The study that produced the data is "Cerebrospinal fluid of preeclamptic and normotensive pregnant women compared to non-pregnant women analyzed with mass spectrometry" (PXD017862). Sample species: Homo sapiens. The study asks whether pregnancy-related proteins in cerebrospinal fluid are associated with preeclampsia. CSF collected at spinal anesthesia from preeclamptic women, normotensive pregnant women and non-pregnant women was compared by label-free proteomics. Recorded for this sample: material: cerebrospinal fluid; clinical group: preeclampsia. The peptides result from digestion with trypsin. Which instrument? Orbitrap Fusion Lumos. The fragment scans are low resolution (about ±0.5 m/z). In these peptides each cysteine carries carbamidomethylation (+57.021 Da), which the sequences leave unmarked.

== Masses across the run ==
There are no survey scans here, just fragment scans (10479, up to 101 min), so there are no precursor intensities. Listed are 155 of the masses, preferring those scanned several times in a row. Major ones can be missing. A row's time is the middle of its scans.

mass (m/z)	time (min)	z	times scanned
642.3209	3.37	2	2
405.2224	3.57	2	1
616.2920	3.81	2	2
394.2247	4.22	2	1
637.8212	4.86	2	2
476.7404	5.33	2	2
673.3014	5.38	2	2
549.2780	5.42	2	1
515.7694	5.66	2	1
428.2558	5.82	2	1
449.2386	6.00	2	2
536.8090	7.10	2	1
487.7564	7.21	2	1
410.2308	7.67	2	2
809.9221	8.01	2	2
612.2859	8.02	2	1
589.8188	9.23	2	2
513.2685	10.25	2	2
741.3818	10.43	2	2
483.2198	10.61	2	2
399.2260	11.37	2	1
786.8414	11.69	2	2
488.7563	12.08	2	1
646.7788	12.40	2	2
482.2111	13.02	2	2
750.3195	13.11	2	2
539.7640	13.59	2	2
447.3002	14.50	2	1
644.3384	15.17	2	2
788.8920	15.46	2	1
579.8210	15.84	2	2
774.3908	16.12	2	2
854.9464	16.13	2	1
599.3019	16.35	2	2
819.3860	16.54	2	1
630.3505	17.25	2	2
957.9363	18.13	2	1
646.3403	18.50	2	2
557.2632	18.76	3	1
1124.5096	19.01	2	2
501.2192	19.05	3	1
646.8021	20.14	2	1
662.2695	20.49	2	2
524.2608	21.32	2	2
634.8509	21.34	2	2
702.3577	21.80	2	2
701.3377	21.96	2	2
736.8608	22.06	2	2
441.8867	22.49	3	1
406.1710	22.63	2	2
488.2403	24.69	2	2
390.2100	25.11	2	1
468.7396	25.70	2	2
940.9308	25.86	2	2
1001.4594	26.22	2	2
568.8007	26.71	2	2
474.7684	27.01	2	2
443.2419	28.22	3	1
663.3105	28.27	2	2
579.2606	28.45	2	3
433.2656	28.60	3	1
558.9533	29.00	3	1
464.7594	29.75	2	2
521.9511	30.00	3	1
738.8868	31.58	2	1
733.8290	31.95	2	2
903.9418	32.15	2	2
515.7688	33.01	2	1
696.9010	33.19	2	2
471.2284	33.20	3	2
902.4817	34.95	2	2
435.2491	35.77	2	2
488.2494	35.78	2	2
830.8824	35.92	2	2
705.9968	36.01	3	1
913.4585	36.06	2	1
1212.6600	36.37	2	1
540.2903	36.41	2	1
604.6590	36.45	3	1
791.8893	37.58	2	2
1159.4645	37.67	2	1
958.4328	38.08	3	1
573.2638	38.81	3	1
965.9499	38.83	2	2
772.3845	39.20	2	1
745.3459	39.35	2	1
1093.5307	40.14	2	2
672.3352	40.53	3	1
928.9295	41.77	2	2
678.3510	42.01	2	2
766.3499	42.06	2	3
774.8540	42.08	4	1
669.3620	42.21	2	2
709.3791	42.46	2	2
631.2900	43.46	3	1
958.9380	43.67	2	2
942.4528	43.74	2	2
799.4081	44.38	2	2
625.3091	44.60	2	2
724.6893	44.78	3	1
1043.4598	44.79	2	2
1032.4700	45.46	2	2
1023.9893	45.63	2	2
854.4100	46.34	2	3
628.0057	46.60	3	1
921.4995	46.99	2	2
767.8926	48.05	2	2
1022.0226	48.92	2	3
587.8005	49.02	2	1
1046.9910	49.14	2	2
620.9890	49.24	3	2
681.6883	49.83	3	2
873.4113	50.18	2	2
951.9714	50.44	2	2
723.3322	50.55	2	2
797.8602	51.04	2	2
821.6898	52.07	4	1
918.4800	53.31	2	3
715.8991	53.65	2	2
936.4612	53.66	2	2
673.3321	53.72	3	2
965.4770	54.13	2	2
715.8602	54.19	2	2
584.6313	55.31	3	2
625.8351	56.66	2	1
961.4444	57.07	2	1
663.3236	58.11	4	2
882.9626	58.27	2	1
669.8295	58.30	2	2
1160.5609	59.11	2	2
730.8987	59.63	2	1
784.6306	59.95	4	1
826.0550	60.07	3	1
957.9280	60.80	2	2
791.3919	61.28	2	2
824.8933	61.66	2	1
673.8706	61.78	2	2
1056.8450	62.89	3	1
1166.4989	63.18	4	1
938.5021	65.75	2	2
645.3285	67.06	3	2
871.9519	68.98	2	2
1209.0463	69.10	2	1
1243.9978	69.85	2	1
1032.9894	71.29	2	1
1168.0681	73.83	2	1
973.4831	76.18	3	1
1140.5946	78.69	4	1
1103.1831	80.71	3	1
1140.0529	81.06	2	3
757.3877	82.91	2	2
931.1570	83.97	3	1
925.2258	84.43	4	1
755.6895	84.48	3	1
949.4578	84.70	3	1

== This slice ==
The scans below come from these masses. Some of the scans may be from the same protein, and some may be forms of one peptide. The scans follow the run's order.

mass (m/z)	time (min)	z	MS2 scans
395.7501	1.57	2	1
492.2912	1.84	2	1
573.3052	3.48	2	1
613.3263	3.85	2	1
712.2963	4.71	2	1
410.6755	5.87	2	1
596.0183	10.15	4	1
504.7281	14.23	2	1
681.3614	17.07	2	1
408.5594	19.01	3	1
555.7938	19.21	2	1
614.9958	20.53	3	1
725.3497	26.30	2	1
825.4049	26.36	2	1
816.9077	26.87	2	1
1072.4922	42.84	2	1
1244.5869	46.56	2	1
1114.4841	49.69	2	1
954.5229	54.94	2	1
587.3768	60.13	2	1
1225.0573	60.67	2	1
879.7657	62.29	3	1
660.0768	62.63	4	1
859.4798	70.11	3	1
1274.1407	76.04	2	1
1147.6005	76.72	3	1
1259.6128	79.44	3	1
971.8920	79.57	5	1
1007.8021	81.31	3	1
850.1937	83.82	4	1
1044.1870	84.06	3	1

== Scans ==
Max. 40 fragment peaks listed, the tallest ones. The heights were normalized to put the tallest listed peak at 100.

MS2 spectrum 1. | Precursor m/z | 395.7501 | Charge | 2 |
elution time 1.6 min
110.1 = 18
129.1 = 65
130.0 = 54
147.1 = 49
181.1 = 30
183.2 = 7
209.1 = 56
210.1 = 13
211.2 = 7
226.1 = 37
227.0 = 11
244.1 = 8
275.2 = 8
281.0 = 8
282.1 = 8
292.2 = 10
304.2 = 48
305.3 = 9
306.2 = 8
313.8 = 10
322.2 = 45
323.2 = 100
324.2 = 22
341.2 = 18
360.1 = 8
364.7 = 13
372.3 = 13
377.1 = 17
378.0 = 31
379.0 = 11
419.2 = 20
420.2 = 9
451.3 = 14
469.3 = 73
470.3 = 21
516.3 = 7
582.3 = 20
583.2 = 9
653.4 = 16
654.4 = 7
Ion assignments:
  147.1 y1
  275.2 y2
  372.3 y3
  469.3 y4
  582.3 y5
  653.4 y6
  209.1 b2
  322.2 b3
  419.2 b4
  516.3 b5
  129.1 y1-18
  451.3 y4-18
  304.2 b3-18
  181.1 a2
  470.3 y4 isotope
  583.2 y5 isotope
  654.4 y6 isotope
Rank 1: HALPPKK
How sure: 0.99
Could also be: none close

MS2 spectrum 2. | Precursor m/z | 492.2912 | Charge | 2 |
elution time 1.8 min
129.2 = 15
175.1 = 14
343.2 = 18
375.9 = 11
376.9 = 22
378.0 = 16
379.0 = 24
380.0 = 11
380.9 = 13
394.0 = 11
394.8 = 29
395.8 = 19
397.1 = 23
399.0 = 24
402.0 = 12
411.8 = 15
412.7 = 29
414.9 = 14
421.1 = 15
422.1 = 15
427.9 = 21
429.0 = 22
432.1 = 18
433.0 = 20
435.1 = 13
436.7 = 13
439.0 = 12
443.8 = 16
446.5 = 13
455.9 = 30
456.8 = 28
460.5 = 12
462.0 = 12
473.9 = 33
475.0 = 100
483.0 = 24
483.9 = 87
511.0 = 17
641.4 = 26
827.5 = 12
Ion assignments:
  175.1 y1
  455.9 y4
  641.4 y6
  379.0 y7^2
  827.5 y8
  343.2 b3
  129.2 a1
Rank 1: RADGKPIAR
How sure: 0.99
Could also be: none close

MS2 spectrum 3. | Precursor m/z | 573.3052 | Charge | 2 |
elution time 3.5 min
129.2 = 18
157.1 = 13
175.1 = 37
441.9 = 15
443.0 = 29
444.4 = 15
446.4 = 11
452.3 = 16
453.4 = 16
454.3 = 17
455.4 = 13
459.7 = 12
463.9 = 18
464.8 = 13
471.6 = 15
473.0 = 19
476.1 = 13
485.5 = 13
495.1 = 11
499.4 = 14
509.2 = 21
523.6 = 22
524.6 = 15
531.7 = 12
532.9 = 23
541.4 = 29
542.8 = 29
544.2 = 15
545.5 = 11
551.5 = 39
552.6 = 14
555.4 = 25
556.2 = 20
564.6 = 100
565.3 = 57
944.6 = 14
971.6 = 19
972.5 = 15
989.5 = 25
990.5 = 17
Ion assignments:
  175.1 y1
  989.5 y9
  541.4 b5
  971.6 b9
  157.1 y1-18
  129.2 a1
  564.6 precursor-18^2
  565.3 precursor-17^2
  972.5 b9 isotope
  990.5 y9 isotope
Rank 1: RQGAQVTTER
How sure: 0.90
Could also be: none close

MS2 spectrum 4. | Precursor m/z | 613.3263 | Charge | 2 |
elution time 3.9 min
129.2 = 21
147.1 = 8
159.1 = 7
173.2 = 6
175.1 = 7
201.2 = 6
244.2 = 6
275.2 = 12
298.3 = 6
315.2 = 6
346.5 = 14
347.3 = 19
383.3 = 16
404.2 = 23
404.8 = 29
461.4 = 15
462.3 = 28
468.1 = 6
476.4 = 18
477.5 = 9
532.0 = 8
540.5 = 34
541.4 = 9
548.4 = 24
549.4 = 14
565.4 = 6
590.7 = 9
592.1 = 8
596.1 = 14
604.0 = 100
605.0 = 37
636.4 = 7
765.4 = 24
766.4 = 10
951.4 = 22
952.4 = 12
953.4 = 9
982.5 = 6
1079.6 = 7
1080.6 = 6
Ion assignments:
  147.1 y1
  275.2 y2
  461.4 y3
  636.4 b5
  765.4 b6
  383.3 b6^2
  951.4 b7
  476.4 b7^2
  1079.6 b8
  540.5 b8^2
  129.2 y1-18
  604.0 precursor-18^2
  159.1 Imm-W
  766.4 b6 isotope
  952.4 b7 isotope
  1080.6 b8 isotope
Rank 1: LRDNHEWKK
How sure: 0.95
Could also be: none close

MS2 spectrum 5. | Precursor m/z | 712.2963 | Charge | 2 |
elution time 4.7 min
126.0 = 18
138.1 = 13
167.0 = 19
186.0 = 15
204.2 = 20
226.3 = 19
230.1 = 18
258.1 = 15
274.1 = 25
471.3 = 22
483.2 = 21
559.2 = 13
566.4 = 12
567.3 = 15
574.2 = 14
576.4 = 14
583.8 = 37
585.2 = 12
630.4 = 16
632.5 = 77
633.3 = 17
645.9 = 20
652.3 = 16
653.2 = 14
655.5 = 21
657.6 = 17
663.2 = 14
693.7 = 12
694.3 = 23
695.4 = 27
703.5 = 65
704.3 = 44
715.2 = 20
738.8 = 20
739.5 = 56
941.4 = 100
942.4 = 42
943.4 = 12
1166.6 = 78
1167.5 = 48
Ion assignments:
  715.2 y6
  941.4 y8
  471.3 y8^2
  1166.6 y10
  583.8 y10^2
  632.5 y11^2
  258.1 b2
  483.2 b4
  230.1 a2
  703.5 precursor-18^2
  942.4 y8 isotope
  1167.5 y10 isotope
Rank 1: CPPQPEHCEGGR
How sure: 0.90
Could also be: none close

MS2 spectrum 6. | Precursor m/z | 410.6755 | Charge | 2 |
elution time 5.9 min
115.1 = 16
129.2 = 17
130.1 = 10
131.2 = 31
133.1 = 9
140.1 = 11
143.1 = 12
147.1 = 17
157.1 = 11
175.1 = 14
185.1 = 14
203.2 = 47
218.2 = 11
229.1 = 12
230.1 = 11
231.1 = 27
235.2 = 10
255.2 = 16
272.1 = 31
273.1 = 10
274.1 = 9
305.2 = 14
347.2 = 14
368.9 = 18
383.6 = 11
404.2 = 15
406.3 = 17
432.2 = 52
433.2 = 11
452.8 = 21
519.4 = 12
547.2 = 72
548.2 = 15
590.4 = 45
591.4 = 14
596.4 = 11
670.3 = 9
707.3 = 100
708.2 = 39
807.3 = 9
Ion assignments:
  175.1 y1
  590.4 y5
  231.1 b2
  547.2 b5
  157.1 y1-18
  203.2 a2
  548.2 b5 isotope
  591.4 y5 isotope
Rank 1: DDSDNVR
How sure: 0.95
Could also be: none close

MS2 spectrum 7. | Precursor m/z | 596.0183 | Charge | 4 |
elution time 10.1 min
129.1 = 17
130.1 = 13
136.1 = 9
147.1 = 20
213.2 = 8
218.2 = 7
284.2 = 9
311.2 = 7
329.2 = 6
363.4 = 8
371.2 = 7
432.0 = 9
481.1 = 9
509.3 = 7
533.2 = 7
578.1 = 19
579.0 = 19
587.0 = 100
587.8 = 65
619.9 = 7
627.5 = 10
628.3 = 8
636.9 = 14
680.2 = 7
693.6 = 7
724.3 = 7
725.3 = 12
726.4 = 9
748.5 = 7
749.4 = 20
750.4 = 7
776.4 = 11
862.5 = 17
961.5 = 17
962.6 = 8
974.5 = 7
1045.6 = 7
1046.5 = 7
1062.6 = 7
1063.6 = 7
Ion assignments:
  147.1 y1
  284.2 y2
  961.5 y8
  1062.6 y18^2
  776.4 b13^2
  129.1 y1-18
Rank 1: CPEALFQPCFLGMESCGIHK
How sure: 0.90
Could also be: none close

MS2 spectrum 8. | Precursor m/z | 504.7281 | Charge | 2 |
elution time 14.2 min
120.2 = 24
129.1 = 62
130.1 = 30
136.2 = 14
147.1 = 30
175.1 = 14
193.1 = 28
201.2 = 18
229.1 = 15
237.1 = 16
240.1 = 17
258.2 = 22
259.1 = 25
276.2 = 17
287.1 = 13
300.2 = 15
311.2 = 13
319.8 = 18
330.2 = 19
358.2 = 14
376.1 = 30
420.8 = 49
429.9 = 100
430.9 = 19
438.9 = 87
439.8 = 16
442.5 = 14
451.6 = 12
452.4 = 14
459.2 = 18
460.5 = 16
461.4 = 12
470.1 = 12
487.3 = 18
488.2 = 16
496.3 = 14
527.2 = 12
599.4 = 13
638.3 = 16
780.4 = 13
Ion assignments:
  147.1 y1
  276.2 y2
  376.1 y6^2
  258.2 b2
  129.1 y1-18
  259.1 y2-17
  240.1 b2-18
  311.2 b3-18
Rank 1: EQAMCLEK
How sure: 0.95
Could also be: none close

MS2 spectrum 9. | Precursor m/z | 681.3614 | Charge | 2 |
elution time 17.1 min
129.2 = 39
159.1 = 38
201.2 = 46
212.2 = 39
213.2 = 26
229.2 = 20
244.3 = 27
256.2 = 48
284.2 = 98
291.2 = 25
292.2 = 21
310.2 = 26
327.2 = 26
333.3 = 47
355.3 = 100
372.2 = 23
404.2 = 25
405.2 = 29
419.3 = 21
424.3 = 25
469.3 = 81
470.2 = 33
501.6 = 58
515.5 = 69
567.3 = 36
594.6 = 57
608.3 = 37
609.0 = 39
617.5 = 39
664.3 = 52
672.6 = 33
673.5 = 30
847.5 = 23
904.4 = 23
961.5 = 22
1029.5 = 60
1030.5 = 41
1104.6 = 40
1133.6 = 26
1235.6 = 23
Ion assignments:
  333.3 y2
  1029.5 b8
  515.5 b8^2
  129.2 y1-18
  608.3 b9^2 or y9-18^2
  617.5 y4 or y9^2
  672.6 precursor-18^2
  159.1 Imm-W
  1030.5 b8 isotope
Rank 1: KYRPAEFHWK
How sure: 0.99
Could also be: none close

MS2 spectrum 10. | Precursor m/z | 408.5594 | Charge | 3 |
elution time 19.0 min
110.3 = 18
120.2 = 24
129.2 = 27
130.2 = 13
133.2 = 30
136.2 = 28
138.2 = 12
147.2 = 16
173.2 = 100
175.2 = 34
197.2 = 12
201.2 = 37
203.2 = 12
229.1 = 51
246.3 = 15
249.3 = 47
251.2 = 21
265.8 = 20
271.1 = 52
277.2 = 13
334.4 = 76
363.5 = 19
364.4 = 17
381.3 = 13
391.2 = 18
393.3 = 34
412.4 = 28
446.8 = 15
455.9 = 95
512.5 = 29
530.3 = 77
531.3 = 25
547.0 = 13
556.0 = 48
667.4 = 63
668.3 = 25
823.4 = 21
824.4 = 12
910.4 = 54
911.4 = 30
Ion assignments:
  175.2 y1
  246.3 y2
  393.3 y3
  197.2 y3^2
  530.3 y4
  265.8 y4^2
  667.4 y5
  334.4 y5^2
  823.4 y7
  412.4 y7^2
  910.4 y8
  455.9 y8^2
  512.5 y9^2
  556.0 y10^2
  201.2 b2
  446.8 y8-18^2
  547.0 y10-18^2
  173.2 a2
  229.1 y2-17 or b5^2
  120.2 Imm-F
  531.3 y4 isotope
  668.3 y5 isotope
  824.4 y7 isotope
  911.4 y8 isotope
Rank 1: ISLSGVHHFAR
How sure: 0.99
Could also be: none close

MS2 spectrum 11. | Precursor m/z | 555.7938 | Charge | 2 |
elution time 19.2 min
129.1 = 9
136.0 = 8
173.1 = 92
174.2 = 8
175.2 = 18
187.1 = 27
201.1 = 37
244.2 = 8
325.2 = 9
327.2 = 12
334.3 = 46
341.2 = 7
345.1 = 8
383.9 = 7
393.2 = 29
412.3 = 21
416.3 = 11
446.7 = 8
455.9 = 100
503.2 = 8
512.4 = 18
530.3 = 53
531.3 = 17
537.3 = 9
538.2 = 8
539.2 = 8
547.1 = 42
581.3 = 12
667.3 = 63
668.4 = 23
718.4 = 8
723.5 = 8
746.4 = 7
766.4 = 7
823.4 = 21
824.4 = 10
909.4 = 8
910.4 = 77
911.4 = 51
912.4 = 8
Relative to scan 10, the neutral mass is about 113.08 Da lighter. Shared peaks include that scan's y4, y5, y5^2, y7, y7^2, y8, y8^2 and y9^2.
Ion assignments:
  175.2 y1
  393.2 y3
  530.3 y4
  667.3 y5
  334.3 y5^2
  766.4 y6
  383.9 y6^2
  823.4 y7
  412.3 y7^2
  910.4 y8
  455.9 y8^2
  512.4 y9^2
  201.1 b2
  345.1 b4
  581.3 b6
  718.4 b7
  446.7 y8-18^2
  503.2 y9-18^2
  327.2 b4-18
  173.1 a2
  547.1 precursor-18^2
  531.3 y4 isotope
  668.4 y5 isotope
  824.4 y7 isotope
  911.4 y8 isotope
Rank 1: SLSGVHHFAR
How sure: 0.99
Could also be: none close

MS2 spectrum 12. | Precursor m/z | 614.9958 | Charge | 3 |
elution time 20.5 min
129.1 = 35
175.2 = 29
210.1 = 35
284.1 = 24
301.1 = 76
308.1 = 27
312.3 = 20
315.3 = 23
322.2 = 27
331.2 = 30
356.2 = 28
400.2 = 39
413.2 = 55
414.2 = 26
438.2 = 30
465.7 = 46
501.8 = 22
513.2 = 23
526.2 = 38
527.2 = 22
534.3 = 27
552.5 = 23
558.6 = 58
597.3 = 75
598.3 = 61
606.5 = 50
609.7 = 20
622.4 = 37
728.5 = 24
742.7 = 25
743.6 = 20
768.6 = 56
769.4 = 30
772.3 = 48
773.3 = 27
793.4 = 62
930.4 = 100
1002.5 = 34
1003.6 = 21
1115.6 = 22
Ion assignments:
  175.2 y1
  312.3 y2
  1002.5 y8
  501.8 y8^2
  1115.6 y9
  768.6 y13^2
  308.1 b3
  315.3 b6^2
  728.5 b7
  558.6 y9^2 or y14^3
  1003.6 y8 isotope
Rank 1: VAHPSHVLSSQQFLHR
How sure: 0.90
Could also be: none close

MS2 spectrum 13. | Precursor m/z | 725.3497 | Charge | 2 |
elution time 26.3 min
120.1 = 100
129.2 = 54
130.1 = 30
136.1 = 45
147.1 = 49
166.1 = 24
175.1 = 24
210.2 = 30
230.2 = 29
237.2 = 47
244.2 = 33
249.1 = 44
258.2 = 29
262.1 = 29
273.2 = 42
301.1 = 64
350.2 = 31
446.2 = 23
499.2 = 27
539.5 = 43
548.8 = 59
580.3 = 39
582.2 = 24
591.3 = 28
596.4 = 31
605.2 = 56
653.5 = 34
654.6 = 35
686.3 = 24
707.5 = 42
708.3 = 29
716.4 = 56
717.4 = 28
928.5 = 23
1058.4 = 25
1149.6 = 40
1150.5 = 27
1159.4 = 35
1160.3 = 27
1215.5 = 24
Ion assignments:
  147.1 y1
  686.3 y7
  1149.6 y11
  301.1 b2
  707.5 b5
  258.2 y2-17
  582.2 y6-17
  446.2 b3-18
  273.2 a2
  716.4 precursor-18^2
  136.1 Imm-Y
  1150.5 y11 isotope
Rank 1: HYYWGGSGPGIQK
How sure: 0.90
Could also be: none close

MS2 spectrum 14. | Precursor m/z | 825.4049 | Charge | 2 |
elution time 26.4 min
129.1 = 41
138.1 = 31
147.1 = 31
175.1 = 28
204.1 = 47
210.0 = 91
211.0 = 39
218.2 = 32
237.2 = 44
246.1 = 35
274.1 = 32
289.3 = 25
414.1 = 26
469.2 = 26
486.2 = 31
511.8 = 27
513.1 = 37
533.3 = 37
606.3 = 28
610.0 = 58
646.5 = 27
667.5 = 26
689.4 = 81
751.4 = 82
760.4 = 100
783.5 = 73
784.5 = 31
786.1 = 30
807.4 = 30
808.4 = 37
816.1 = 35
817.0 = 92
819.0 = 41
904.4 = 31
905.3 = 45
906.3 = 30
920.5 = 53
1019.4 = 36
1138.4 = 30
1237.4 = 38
Ion assignments:
  175.1 y1
  289.3 y2
  533.3 y4
  646.5 y5
  783.5 y6
  920.5 y7
  610.0 y10^2
  667.5 y11^2
  246.1 b2
  414.1 b4-18
  218.2 a2
  816.1 precursor-18^2
  784.5 y6 isotope
Rank 1: NMADGQLHHIMINR
How sure: 0.99
Could also be: none close

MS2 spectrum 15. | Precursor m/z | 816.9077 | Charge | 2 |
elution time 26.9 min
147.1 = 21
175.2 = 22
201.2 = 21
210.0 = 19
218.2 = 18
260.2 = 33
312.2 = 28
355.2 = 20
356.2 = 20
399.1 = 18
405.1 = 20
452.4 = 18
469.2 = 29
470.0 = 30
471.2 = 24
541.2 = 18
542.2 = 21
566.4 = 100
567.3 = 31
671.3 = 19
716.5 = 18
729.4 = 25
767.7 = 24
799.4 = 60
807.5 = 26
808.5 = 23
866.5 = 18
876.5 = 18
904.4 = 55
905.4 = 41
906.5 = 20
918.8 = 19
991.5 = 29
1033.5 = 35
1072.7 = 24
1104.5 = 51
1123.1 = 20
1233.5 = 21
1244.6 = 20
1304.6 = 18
Ion assignments:
  147.1 y1
  469.2 y4
  566.4 y5
  729.4 y6
  876.5 y7
  1072.7 y9
  1244.6 y11
  767.7 y13^2
  260.2 b2
  904.4 b8
  355.2 y3-17
  452.4 y4-17
  567.3 y5 isotope
Rank 1: VCEDGPVFYPPPKK
How sure: 0.99
Could also be: none close

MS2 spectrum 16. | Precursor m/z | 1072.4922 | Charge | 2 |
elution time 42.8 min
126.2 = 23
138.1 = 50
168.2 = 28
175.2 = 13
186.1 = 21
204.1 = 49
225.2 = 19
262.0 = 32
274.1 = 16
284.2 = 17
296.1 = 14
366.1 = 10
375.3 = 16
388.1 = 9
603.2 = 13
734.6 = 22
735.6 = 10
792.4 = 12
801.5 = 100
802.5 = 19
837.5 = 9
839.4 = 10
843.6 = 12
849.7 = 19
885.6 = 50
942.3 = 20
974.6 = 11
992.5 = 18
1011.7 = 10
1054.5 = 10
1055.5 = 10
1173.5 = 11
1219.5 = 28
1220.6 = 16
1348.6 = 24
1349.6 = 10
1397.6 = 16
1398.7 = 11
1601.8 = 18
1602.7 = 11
Ion assignments:
  175.2 y1
  603.2 y5
  1219.5 y12
  1348.6 y13
  1601.8 y16
  801.5 y16^2
  885.6 y18^2
  942.3 y19^2
  262.0 b2
  375.3 b3
  792.4 y16-18^2
  1220.6 y12 isotope
  1349.6 y13 isotope
  1602.7 y16 isotope
Rank 1: TCLPAPGVEGGGCEGVLEEGR
How sure: 0.90
Could also be: none close

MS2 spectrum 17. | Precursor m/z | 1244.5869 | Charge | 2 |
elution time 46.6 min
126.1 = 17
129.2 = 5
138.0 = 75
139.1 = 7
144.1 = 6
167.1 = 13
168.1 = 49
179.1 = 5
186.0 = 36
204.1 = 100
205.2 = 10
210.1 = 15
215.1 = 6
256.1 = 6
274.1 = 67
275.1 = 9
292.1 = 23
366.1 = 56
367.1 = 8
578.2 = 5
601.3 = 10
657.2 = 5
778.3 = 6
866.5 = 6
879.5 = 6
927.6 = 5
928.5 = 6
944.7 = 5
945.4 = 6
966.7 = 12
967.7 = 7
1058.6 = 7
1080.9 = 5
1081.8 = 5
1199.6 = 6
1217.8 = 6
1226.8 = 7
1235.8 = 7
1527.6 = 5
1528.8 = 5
Ion assignments:
  778.3 y7
  879.5 y8
  1226.8 y11
  944.7 y17^2
  1058.6 y19^2
  601.3 b6
  945.4 b9
  129.2 y1-18
  927.6 b9-18
  928.5 b9-17
  1235.8 precursor-18^2
Rank 1: GEADDLKSEGPYFSLTSTEQSVK
How sure: 0.90
Could also be: none close

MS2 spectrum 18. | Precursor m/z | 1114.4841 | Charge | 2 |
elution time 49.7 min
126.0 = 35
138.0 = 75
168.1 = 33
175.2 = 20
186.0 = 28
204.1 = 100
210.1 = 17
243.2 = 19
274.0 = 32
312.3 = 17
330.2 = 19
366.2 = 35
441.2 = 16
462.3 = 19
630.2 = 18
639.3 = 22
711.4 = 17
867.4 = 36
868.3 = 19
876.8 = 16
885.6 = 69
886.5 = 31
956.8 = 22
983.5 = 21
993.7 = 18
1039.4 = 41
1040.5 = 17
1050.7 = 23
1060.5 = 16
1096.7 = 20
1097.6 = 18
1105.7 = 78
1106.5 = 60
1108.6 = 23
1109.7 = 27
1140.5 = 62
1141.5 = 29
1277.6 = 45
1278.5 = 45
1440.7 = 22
Ion assignments:
  175.2 y1
  462.3 y3
  867.4 y6
  1039.4 y8
  1140.5 y9
  1277.6 y10
  1440.7 y11
  885.6 y14^2
  993.7 y16^2
  243.2 b2
  330.2 b3
  630.2 y10-18^2
  312.3 b3-18
  441.2 b4-18
  639.3 b6-18
  1105.7 precursor-18^2
  868.3 y6 isotope
  1040.5 y8 isotope
  1141.5 y9 isotope
  1278.5 y10 isotope
Rank 1: ELSEPTMYHTGDFEEWTR
How sure: 0.99
Could also be: none close

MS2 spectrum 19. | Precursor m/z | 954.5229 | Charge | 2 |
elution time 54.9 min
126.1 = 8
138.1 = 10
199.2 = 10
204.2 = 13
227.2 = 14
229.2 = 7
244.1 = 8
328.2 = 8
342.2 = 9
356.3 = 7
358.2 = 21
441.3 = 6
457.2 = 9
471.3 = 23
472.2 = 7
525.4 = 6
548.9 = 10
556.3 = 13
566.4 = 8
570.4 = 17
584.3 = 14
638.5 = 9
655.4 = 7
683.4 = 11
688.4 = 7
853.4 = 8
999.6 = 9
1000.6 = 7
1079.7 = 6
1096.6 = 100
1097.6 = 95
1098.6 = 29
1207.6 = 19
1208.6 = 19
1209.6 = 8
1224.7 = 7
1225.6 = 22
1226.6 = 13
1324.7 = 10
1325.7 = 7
Ion assignments:
  244.1 y2
  471.3 y4
  655.4 y6
  1096.6 y12
  548.9 y12^2
  328.2 b3
  1079.7 y12-17
  556.3 a6
  1225.6 a16
  566.4 y5-18 or b6-18
  584.3 b6 or y5
  1324.7 y16 or b17
  472.2 y4 isotope
Rank 1: VIDKGAGGGGAGQGAGALARPK
How sure: 0.90
Could also be: LLEDLVQPPTITQQSPK as its M+1 isotope (prob. 0.05)
The fragments do not clearly separate these candidates.

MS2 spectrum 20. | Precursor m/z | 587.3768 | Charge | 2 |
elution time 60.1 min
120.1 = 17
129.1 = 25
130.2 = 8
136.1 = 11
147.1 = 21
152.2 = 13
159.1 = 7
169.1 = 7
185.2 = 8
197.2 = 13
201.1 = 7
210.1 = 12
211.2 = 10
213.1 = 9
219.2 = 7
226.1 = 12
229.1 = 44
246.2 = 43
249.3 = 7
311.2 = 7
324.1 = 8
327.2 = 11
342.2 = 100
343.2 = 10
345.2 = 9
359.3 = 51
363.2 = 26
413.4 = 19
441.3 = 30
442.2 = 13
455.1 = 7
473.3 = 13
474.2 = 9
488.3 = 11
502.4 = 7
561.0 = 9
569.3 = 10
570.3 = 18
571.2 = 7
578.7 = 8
Ion assignments:
  147.1 y1
  246.2 y2
  359.3 y3
  441.3 b4
  229.1 y2-17
  342.2 y3-17
  488.3 y4-18
  413.4 a4
  129.1 a1 or y1-18
  578.7 precursor-18^2
  120.1 Imm-F
Rank 1: RKVGGLGFLVK
How sure: 0.75
Could also be: none close

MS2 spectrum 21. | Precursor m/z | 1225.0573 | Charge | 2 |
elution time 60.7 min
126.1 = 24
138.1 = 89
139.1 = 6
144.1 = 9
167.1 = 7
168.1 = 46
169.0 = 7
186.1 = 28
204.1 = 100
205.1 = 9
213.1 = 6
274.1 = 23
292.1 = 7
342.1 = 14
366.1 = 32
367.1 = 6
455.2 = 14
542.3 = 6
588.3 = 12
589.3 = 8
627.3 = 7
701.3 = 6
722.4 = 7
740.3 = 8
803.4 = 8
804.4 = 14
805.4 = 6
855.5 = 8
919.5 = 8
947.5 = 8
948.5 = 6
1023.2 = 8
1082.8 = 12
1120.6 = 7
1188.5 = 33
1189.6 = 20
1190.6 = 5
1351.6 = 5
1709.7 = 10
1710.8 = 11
Ion assignments:
  804.4 y7
  919.5 y8
  1188.5 y11
  1351.6 y12
  1709.7 y15
  855.5 y15^2
  1082.8 y19^2
  627.3 b6
  740.3 b7
  167.1 b2-18
  168.1 b2-17
  366.1 b4-17
  722.4 b7-18
  367.1 b4-17 isotope
  805.4 y7 isotope
  1189.6 y11 isotope
  1710.8 y15 isotope
Rank 1: SPTPDELPTCYPGDDWSGVSLR
How sure: 0.90
Could also be: none close

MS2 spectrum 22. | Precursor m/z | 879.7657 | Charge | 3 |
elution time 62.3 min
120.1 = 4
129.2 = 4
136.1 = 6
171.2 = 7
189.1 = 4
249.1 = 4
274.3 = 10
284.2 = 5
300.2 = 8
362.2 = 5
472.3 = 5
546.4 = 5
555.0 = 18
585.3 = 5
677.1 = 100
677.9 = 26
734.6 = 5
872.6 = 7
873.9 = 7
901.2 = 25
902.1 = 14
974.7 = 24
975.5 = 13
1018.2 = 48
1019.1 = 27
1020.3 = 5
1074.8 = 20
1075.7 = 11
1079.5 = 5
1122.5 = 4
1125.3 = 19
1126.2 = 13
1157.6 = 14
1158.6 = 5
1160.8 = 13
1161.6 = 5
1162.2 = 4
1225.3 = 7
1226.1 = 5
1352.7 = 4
Ion assignments:
  274.3 y2
  555.0 y9^2
  1352.7 y11
  677.1 y11^2
  734.6 y12^2
  872.6 y14^2
  901.2 y15^2
  974.7 y16^2
  1018.2 y17^2
  1074.8 y18^2
  1125.3 y19^2
  1160.8 y20^2
  1225.3 y21^2
  189.1 b2
  171.2 b2-18
  300.2 b3-18
  472.3 b5-18
  585.3 b6-18
  873.9 precursor-18^3
  120.1 Imm-F
  136.1 Imm-Y
Rank 1: STEATLSFGYLDPFPPEERPEVR
How sure: 0.99
Could also be: none close

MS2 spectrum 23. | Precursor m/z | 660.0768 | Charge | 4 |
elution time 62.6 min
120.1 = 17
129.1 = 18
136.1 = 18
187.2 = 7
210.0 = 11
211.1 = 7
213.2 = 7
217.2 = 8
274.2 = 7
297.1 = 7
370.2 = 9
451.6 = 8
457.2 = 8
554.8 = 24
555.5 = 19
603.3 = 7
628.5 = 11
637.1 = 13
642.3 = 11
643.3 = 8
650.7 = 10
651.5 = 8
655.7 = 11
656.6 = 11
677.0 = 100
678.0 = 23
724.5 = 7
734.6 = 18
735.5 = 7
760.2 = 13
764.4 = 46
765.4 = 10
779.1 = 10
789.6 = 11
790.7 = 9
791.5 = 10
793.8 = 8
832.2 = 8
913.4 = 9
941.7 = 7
Same neutral mass as scan 22, in a different charge state and at about the same time. Shared peaks include that scan's y2, y9^2, y11^2 and y12^2.
Ion assignments:
  274.2 y2
  656.6 y5
  554.8 y9^2
  628.5 y10^2
  677.0 y11^2
  451.6 y11^3
  734.6 y12^2
  603.3 b6
  655.7 precursor-18^4
  120.1 Imm-F
  136.1 Imm-Y
Rank 1: STEATLSFGYLDPFPPEERPEVR
How sure: 0.90
Could also be: none close

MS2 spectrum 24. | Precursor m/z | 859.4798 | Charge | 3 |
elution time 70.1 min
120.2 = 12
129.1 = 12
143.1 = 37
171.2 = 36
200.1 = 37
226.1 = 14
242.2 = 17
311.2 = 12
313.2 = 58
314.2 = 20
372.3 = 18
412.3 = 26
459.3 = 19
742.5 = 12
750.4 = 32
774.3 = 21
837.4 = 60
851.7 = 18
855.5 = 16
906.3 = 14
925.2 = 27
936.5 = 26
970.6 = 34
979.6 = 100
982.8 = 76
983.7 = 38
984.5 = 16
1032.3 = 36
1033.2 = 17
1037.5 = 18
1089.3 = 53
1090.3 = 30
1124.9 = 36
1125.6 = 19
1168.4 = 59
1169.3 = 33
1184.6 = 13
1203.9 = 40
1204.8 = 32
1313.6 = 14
Ion assignments:
  372.3 y3
  459.3 y4
  742.5 y7
  855.5 y8
  851.7 y15^2
  925.2 y16^2
  982.8 y17^2
  1032.3 y18^2
  1089.3 y19^2
  1124.9 y20^2
  750.4 y20^3
  1168.4 y21^2
  1203.9 y22^2
  171.2 b2
  242.2 b3
  129.1 y1-18
  311.2 b4-18
  143.1 a2
  120.2 Imm-F
Rank 1: GLASANVDFAFSLYKHLVALSPKK
How sure: 0.99
Could also be: none close

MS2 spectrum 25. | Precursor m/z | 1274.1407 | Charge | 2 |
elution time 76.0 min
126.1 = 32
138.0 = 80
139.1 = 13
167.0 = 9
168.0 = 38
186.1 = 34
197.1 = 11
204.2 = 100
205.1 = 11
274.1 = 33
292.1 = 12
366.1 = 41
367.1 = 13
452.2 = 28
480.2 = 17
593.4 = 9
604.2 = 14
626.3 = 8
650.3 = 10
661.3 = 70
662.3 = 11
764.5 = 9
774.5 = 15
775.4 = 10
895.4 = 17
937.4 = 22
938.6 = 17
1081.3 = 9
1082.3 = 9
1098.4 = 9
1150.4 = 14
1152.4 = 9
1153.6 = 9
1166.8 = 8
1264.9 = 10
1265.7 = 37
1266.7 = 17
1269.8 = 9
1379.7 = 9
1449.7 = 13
Ion assignments:
  604.2 y5
  661.3 y6
  774.5 y7
  937.4 y8
  1150.4 y10
  1449.7 y13
  1098.4 b10
  366.1 b4-18
  480.2 b5-17
  593.4 b6-17
  650.3 b7-17
  764.5 b8-17
  895.4 b9-17
  1081.3 b10-17
  1152.4 b11-17
  1379.7 b13-18
  662.3 y6 isotope
  775.4 y7 isotope
  938.6 y8 isotope
Rank 1: QTGPILGNMWAIDNVYIGPSCLK
How sure: 0.90
Could also be: none close

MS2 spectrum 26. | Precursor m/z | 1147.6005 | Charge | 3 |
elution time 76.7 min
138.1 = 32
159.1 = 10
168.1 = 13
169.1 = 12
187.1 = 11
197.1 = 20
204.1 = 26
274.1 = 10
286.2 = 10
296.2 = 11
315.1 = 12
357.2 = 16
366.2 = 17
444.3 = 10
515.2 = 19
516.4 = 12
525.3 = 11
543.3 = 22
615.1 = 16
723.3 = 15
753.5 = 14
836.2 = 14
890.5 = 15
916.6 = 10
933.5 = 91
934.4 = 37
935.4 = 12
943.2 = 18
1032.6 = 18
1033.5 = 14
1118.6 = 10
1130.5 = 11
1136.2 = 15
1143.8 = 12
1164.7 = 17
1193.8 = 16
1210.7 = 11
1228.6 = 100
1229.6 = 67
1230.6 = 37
Ion assignments:
  933.5 y10
  1032.6 y11
  1228.6 y13
  615.1 y13^2
  286.2 b3
  357.2 b4
  543.3 b5
  753.5 b7
  1210.7 y13-18
  1164.7 y23-18^2
  525.3 b5-18
  159.1 Imm-W
  934.4 y10 isotope
  1033.5 y11 isotope
  1229.6 y13 isotope
Rank 1: VEGAWPLIDNNYLSVQVTNVPVVPGSSATATNK
How sure: 0.90
Could also be: none close

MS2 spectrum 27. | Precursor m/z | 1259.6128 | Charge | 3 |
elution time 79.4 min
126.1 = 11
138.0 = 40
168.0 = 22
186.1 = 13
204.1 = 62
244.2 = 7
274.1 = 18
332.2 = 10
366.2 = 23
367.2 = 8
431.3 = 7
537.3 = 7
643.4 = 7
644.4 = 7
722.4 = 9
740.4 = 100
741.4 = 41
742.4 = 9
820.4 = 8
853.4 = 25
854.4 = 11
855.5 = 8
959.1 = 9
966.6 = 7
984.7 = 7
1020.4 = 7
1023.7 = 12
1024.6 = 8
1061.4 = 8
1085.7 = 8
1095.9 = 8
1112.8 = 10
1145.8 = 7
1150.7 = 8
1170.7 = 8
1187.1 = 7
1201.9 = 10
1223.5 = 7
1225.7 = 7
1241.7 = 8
Ion assignments:
  204.1 y2
  138.0 y3^2
  332.2 y4
  431.3 y5
  643.4 y7
  740.4 y8
  853.4 y9
  966.6 y10
  1023.7 y11
  820.4 b6
  1223.5 b11
  984.7 b18^2
  1020.4 b19^2
  1170.7 b22^2
  186.1 y2-18
  722.4 y8-18
  1061.4 b9-18
  741.4 y8 isotope
  854.4 y9 isotope
  1024.6 y11 isotope
Rank 1: FYFYAQTSAGSGSQITEEAVTTVDEAGILPPDVGAGK
How sure: 0.90
Could also be: none close

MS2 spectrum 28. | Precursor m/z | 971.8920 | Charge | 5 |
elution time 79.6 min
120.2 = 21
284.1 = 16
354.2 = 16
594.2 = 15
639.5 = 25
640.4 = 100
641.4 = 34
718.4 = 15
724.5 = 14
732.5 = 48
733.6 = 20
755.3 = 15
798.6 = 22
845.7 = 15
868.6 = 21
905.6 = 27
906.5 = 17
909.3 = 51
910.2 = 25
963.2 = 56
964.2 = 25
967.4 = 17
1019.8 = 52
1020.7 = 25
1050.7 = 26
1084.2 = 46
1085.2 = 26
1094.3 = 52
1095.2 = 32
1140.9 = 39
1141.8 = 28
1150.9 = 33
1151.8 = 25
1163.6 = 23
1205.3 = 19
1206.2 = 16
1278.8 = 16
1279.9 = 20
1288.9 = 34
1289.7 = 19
Ion assignments:
  354.2 y5^2
  1019.8 y17^2
  1163.6 b9
  1279.9 b21^2
  120.2 Imm-F
Rank 1: FGQEQCVQWLHLLSLSVVCCIFITQPLMVCLM(ox)ALGFAWKR
How sure: 0.30
Could also be: FGQEQCVQWLHLLSLSVVCCIFITQPLM(ox)VCLMALGFAWKR (prob. 0.20)
The doubt is over which residue is modified.

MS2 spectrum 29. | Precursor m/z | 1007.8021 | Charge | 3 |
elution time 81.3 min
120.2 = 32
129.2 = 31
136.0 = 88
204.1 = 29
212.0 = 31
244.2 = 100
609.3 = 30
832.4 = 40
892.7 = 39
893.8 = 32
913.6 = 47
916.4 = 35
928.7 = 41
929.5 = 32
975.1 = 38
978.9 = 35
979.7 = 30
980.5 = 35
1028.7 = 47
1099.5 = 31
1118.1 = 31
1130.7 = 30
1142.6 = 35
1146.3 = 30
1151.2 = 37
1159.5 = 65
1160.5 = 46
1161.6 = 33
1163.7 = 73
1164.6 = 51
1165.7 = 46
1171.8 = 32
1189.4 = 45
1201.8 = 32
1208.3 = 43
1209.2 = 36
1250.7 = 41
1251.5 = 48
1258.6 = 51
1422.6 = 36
Ion assignments:
  244.2 y2
  913.6 y8
  1028.7 y9
  1159.5 y10
  1258.6 y11
  129.2 y1-18
  832.4 b8-18
  120.2 Imm-F
  136.0 Imm-Y
  1160.5 y10 isotope
Rank 1: LSGTGFTWQDDYTQYVMDQELADLPK
How sure: 0.90
Could also be: none close

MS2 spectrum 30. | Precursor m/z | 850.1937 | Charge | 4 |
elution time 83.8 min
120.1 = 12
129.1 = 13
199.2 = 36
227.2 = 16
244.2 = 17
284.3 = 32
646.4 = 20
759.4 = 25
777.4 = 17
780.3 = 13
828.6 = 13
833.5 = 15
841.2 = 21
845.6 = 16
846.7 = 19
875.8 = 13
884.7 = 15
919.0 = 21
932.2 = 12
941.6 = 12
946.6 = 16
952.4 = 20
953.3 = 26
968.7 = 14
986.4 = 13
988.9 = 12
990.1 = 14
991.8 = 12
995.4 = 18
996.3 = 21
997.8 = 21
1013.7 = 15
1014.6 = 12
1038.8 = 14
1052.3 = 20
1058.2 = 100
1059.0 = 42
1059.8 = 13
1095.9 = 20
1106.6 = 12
Ion assignments:
  244.2 y2
  777.4 y8
  952.4 y26^3
  995.4 y27^3
  1058.2 y29^3
  1095.9 y30^3
  227.2 b2
  284.3 b3
  884.7 b15^2
  997.8 b17^2
  129.1 y1-18
  932.2 b16-18^2
  199.2 a2
  759.4 y15^2 or y8-18
Rank 1: LLGMETMAWQEIRHAIILLTDGKSNMGGSPK
How sure: 0.90
Could also be: none close

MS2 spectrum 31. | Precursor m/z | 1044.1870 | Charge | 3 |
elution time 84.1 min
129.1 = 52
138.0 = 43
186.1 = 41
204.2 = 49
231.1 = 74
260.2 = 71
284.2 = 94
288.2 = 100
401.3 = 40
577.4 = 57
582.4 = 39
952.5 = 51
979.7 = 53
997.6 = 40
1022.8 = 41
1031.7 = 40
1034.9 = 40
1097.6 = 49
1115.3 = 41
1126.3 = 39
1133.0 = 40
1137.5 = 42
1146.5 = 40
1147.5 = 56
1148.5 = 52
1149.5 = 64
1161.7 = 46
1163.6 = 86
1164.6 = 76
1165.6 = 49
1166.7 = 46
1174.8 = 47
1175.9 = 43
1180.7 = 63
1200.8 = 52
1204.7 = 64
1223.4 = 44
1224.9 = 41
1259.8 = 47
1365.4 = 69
Ion assignments:
  577.4 y5
  1147.5 y10
  1204.7 y11
  1174.8 y21^2
  1259.8 y23^2
  1365.4 y25^2
  288.2 b2
  1163.6 b21^2
  129.1 y1-18
  260.2 a2
Rank 1: TWNPNGLLVFSHFADNLGNVEIDLTESK
How sure: 0.90
Could also be: none close

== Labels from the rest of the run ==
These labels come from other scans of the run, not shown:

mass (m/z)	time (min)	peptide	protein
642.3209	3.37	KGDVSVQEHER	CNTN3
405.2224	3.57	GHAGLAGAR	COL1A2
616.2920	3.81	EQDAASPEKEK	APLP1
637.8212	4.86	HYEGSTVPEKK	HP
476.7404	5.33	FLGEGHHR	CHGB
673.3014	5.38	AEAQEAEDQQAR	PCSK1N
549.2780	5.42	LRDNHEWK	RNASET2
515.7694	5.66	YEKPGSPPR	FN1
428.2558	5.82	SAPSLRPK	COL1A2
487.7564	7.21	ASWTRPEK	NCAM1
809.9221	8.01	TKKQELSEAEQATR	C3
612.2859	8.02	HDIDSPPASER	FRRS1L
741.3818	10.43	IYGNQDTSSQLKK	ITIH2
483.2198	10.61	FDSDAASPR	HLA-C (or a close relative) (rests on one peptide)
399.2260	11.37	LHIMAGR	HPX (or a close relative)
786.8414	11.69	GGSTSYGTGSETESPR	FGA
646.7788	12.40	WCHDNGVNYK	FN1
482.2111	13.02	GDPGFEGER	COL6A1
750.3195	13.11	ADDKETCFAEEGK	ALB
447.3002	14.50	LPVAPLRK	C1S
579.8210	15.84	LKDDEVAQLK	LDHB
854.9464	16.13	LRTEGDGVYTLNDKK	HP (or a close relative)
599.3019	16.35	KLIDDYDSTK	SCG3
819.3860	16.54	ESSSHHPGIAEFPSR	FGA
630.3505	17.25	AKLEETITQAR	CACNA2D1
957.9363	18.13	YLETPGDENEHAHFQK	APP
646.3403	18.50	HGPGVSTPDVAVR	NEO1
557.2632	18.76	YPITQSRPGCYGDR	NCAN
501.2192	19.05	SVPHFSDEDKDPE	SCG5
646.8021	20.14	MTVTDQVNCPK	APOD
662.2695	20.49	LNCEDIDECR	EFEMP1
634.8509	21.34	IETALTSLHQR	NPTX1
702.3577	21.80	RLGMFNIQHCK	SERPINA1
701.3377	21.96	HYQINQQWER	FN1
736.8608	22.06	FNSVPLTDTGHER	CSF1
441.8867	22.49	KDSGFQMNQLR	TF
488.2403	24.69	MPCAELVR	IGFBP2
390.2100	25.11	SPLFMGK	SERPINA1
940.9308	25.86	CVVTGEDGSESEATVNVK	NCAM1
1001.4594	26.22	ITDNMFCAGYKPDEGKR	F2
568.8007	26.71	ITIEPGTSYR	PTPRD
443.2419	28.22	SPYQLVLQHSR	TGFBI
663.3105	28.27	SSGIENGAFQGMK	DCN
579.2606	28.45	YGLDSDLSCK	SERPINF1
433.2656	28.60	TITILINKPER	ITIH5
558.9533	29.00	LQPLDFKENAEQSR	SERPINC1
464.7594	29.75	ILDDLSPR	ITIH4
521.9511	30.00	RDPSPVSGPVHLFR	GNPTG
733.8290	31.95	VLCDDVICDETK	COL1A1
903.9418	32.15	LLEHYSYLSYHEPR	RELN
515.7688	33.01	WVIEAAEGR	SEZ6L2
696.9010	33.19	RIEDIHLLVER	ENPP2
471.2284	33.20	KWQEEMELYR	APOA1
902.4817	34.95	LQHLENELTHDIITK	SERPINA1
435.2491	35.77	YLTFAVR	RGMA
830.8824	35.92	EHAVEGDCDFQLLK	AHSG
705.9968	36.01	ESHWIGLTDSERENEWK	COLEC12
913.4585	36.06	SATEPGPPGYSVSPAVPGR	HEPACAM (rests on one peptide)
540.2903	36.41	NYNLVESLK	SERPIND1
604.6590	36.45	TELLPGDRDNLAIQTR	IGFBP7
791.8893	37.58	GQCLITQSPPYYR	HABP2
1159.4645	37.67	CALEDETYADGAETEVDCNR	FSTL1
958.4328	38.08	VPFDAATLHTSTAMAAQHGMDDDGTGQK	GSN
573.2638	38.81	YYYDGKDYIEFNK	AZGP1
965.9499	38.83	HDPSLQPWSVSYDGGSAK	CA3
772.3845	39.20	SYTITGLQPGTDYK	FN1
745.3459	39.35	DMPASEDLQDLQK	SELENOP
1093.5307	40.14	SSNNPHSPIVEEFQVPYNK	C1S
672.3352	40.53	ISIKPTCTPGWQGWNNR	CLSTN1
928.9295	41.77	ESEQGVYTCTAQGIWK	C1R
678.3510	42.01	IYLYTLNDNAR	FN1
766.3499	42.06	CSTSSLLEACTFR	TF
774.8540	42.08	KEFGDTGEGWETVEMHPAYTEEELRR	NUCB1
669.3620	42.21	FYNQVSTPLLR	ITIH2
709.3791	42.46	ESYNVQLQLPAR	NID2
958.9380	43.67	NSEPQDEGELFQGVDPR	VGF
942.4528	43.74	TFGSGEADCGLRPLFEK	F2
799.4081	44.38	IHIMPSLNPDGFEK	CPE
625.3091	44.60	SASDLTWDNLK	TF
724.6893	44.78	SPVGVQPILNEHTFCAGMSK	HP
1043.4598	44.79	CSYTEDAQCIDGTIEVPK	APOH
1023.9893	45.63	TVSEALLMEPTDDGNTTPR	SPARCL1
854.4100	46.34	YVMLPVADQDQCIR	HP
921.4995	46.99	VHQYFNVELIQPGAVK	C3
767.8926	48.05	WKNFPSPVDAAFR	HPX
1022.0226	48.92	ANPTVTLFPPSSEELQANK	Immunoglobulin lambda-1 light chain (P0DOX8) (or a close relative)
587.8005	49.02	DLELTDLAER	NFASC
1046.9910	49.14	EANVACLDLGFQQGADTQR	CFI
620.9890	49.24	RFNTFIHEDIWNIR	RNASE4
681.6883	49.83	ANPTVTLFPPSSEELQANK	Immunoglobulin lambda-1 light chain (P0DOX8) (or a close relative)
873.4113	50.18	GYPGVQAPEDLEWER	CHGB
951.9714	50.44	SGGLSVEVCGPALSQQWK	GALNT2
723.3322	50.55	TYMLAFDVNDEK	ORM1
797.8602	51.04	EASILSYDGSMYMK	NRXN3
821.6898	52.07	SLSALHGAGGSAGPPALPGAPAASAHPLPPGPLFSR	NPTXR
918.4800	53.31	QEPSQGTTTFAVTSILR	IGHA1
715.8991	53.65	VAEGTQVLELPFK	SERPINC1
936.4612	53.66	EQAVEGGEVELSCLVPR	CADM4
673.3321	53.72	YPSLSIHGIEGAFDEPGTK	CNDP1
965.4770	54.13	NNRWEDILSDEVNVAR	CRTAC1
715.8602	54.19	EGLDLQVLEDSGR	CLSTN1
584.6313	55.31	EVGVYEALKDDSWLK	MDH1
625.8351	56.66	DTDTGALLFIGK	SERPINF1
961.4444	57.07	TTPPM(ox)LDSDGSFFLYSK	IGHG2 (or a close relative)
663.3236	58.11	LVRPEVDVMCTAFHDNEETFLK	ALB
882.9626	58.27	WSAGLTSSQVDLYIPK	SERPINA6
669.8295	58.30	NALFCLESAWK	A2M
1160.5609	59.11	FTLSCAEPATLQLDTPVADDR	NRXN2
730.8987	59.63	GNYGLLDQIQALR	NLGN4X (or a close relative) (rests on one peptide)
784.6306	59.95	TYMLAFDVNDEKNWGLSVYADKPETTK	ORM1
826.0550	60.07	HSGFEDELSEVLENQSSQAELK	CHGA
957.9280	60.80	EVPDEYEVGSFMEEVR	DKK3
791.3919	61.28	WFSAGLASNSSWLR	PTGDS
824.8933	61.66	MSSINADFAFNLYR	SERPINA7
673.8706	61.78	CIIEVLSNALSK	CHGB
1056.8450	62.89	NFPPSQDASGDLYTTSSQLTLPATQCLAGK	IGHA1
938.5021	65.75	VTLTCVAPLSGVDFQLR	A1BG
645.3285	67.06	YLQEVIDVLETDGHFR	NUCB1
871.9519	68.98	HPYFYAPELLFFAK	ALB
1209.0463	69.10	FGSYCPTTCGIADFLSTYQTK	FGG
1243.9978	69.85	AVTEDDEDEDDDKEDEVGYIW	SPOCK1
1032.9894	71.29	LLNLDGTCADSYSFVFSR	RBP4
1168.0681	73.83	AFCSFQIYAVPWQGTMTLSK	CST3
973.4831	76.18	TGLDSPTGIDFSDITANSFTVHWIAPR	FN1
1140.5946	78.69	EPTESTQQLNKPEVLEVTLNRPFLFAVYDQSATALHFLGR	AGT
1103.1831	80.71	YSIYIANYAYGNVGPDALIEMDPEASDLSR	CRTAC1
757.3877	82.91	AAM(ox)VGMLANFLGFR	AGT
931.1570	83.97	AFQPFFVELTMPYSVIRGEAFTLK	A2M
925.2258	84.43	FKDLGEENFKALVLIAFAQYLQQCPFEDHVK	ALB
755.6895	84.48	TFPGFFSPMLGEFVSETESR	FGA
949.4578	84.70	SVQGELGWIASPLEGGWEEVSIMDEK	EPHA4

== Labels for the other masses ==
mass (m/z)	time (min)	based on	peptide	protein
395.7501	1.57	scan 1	HALPPKK	SEZ6L
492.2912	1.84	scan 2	RADGKPIAR	CNTN4
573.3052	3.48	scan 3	RQGAQVTTER	SIGLEC14 (or a close relative)
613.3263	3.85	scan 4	LRDNHEWKK	RNASET2
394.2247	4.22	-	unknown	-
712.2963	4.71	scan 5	CPPQPEHCEGGR	HTRA1
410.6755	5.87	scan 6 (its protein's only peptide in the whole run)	DDSDNVR	OTUD7B (rests on one peptide)
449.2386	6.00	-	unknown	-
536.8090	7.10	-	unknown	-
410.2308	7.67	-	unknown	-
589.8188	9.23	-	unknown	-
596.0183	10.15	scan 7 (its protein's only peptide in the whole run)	CPEALFQPCFLGMESCGIHK	POTEKP (rests on one peptide)
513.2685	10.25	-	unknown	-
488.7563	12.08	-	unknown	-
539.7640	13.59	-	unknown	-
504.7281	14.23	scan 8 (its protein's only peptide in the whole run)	EQAMCLEK	ADCYAP1R1 (rests on one peptide)
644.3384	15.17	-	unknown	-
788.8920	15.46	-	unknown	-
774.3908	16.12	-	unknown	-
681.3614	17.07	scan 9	KYRPAEFHWK	CLSTN1
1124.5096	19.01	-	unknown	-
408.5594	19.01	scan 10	ISLSGVHHFAR	CLSTN1
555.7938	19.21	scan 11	SLSGVHHFAR	CLSTN1
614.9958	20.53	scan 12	VAHPSHVLSSQQFLHR	CLSTN3
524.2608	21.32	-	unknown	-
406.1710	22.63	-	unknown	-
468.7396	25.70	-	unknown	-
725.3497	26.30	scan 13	HYYWGGSGPGIQK	CNTNAP2
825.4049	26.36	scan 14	NMADGQLHHIMINR	CNTNAP4
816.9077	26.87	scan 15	VCEDGPVFYPPPKK	RNASET2
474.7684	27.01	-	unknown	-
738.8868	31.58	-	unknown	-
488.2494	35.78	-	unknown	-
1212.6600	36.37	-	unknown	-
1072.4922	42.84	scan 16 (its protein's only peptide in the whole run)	TCLPAPGVEGGGCEGVLEEGR	ADGRB1 (rests on one peptide)
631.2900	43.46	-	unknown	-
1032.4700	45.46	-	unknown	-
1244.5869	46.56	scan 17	GEADDLKSEGPYFSLTSTEQSVK	NID2
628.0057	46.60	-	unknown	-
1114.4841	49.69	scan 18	ELSEPTMYHTGDFEEWTR	RELN
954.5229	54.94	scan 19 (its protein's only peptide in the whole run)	VIDKGAGGGGAGQGAGALARPK	CBX6 (rests on one peptide)
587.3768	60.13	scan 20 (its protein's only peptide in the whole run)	RKVGGLGFLVK (uncertain)	NOS1, if the peptide is right (rests on one peptide)
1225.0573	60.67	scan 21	SPTPDELPTCYPGDDWSGVSLR	HS6ST3
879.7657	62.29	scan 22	STEATLSFGYLDPFPPEERPEVR	CNTN1
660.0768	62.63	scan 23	STEATLSFGYLDPFPPEERPEVR	CNTN1
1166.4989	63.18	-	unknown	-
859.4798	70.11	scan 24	GLASANVDFAFSLYKHLVALSPKK	SERPINA6
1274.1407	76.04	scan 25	QTGPILGNMWAIDNVYIGPSCLK	RELN
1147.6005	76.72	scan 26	VEGAWPLIDNNYLSVQVTNVPVVPGSSATATNK	RGMB
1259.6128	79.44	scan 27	FYFYAQTSAGSGSQITEEAVTTVDEAGILPPDVGAGK	NRCAM
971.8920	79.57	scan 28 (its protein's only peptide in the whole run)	FGQEQCVQWLHLLSLSVVCCIFITQPLMVCLM(ox)ALGFAWKR (only a guess)	PKD1L1, if the peptide is right (rests on one peptide)
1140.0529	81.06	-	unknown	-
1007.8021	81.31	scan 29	LSGTGFTWQDDYTQYVMDQELADLPK	PTPRN2
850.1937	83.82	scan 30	LLGMETMAWQEIRHAIILLTDGKSNMGGSPK	C2
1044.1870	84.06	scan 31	TWNPNGLLVFSHFADNLGNVEIDLTESK	CNTNAP2

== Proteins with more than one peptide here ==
- Scans 4 and 15: 2 peptides of Ribonuclease T2 (RNASET2, O00584). These scans cover residues 28-36 and 240-253 of its 256 residues.
- Scans 9, 10 and 11: 3 peptides of Calsyntenin-1 (CLSTN1, O94985). These scans cover residues 440-449 and 655-665 of its 981 residues.
- Scans 13 and 31: 2 peptides of Contactin-associated protein-like 2 (CNTNAP2, Q9UHC6). These scans cover residues 403-430 and 715-727 of its 1331 residues.
- Scans 18 and 25: 2 peptides of Reelin (RELN, P78509). These scans cover residues 654-676 and 1353-1370 of its 3460 residues.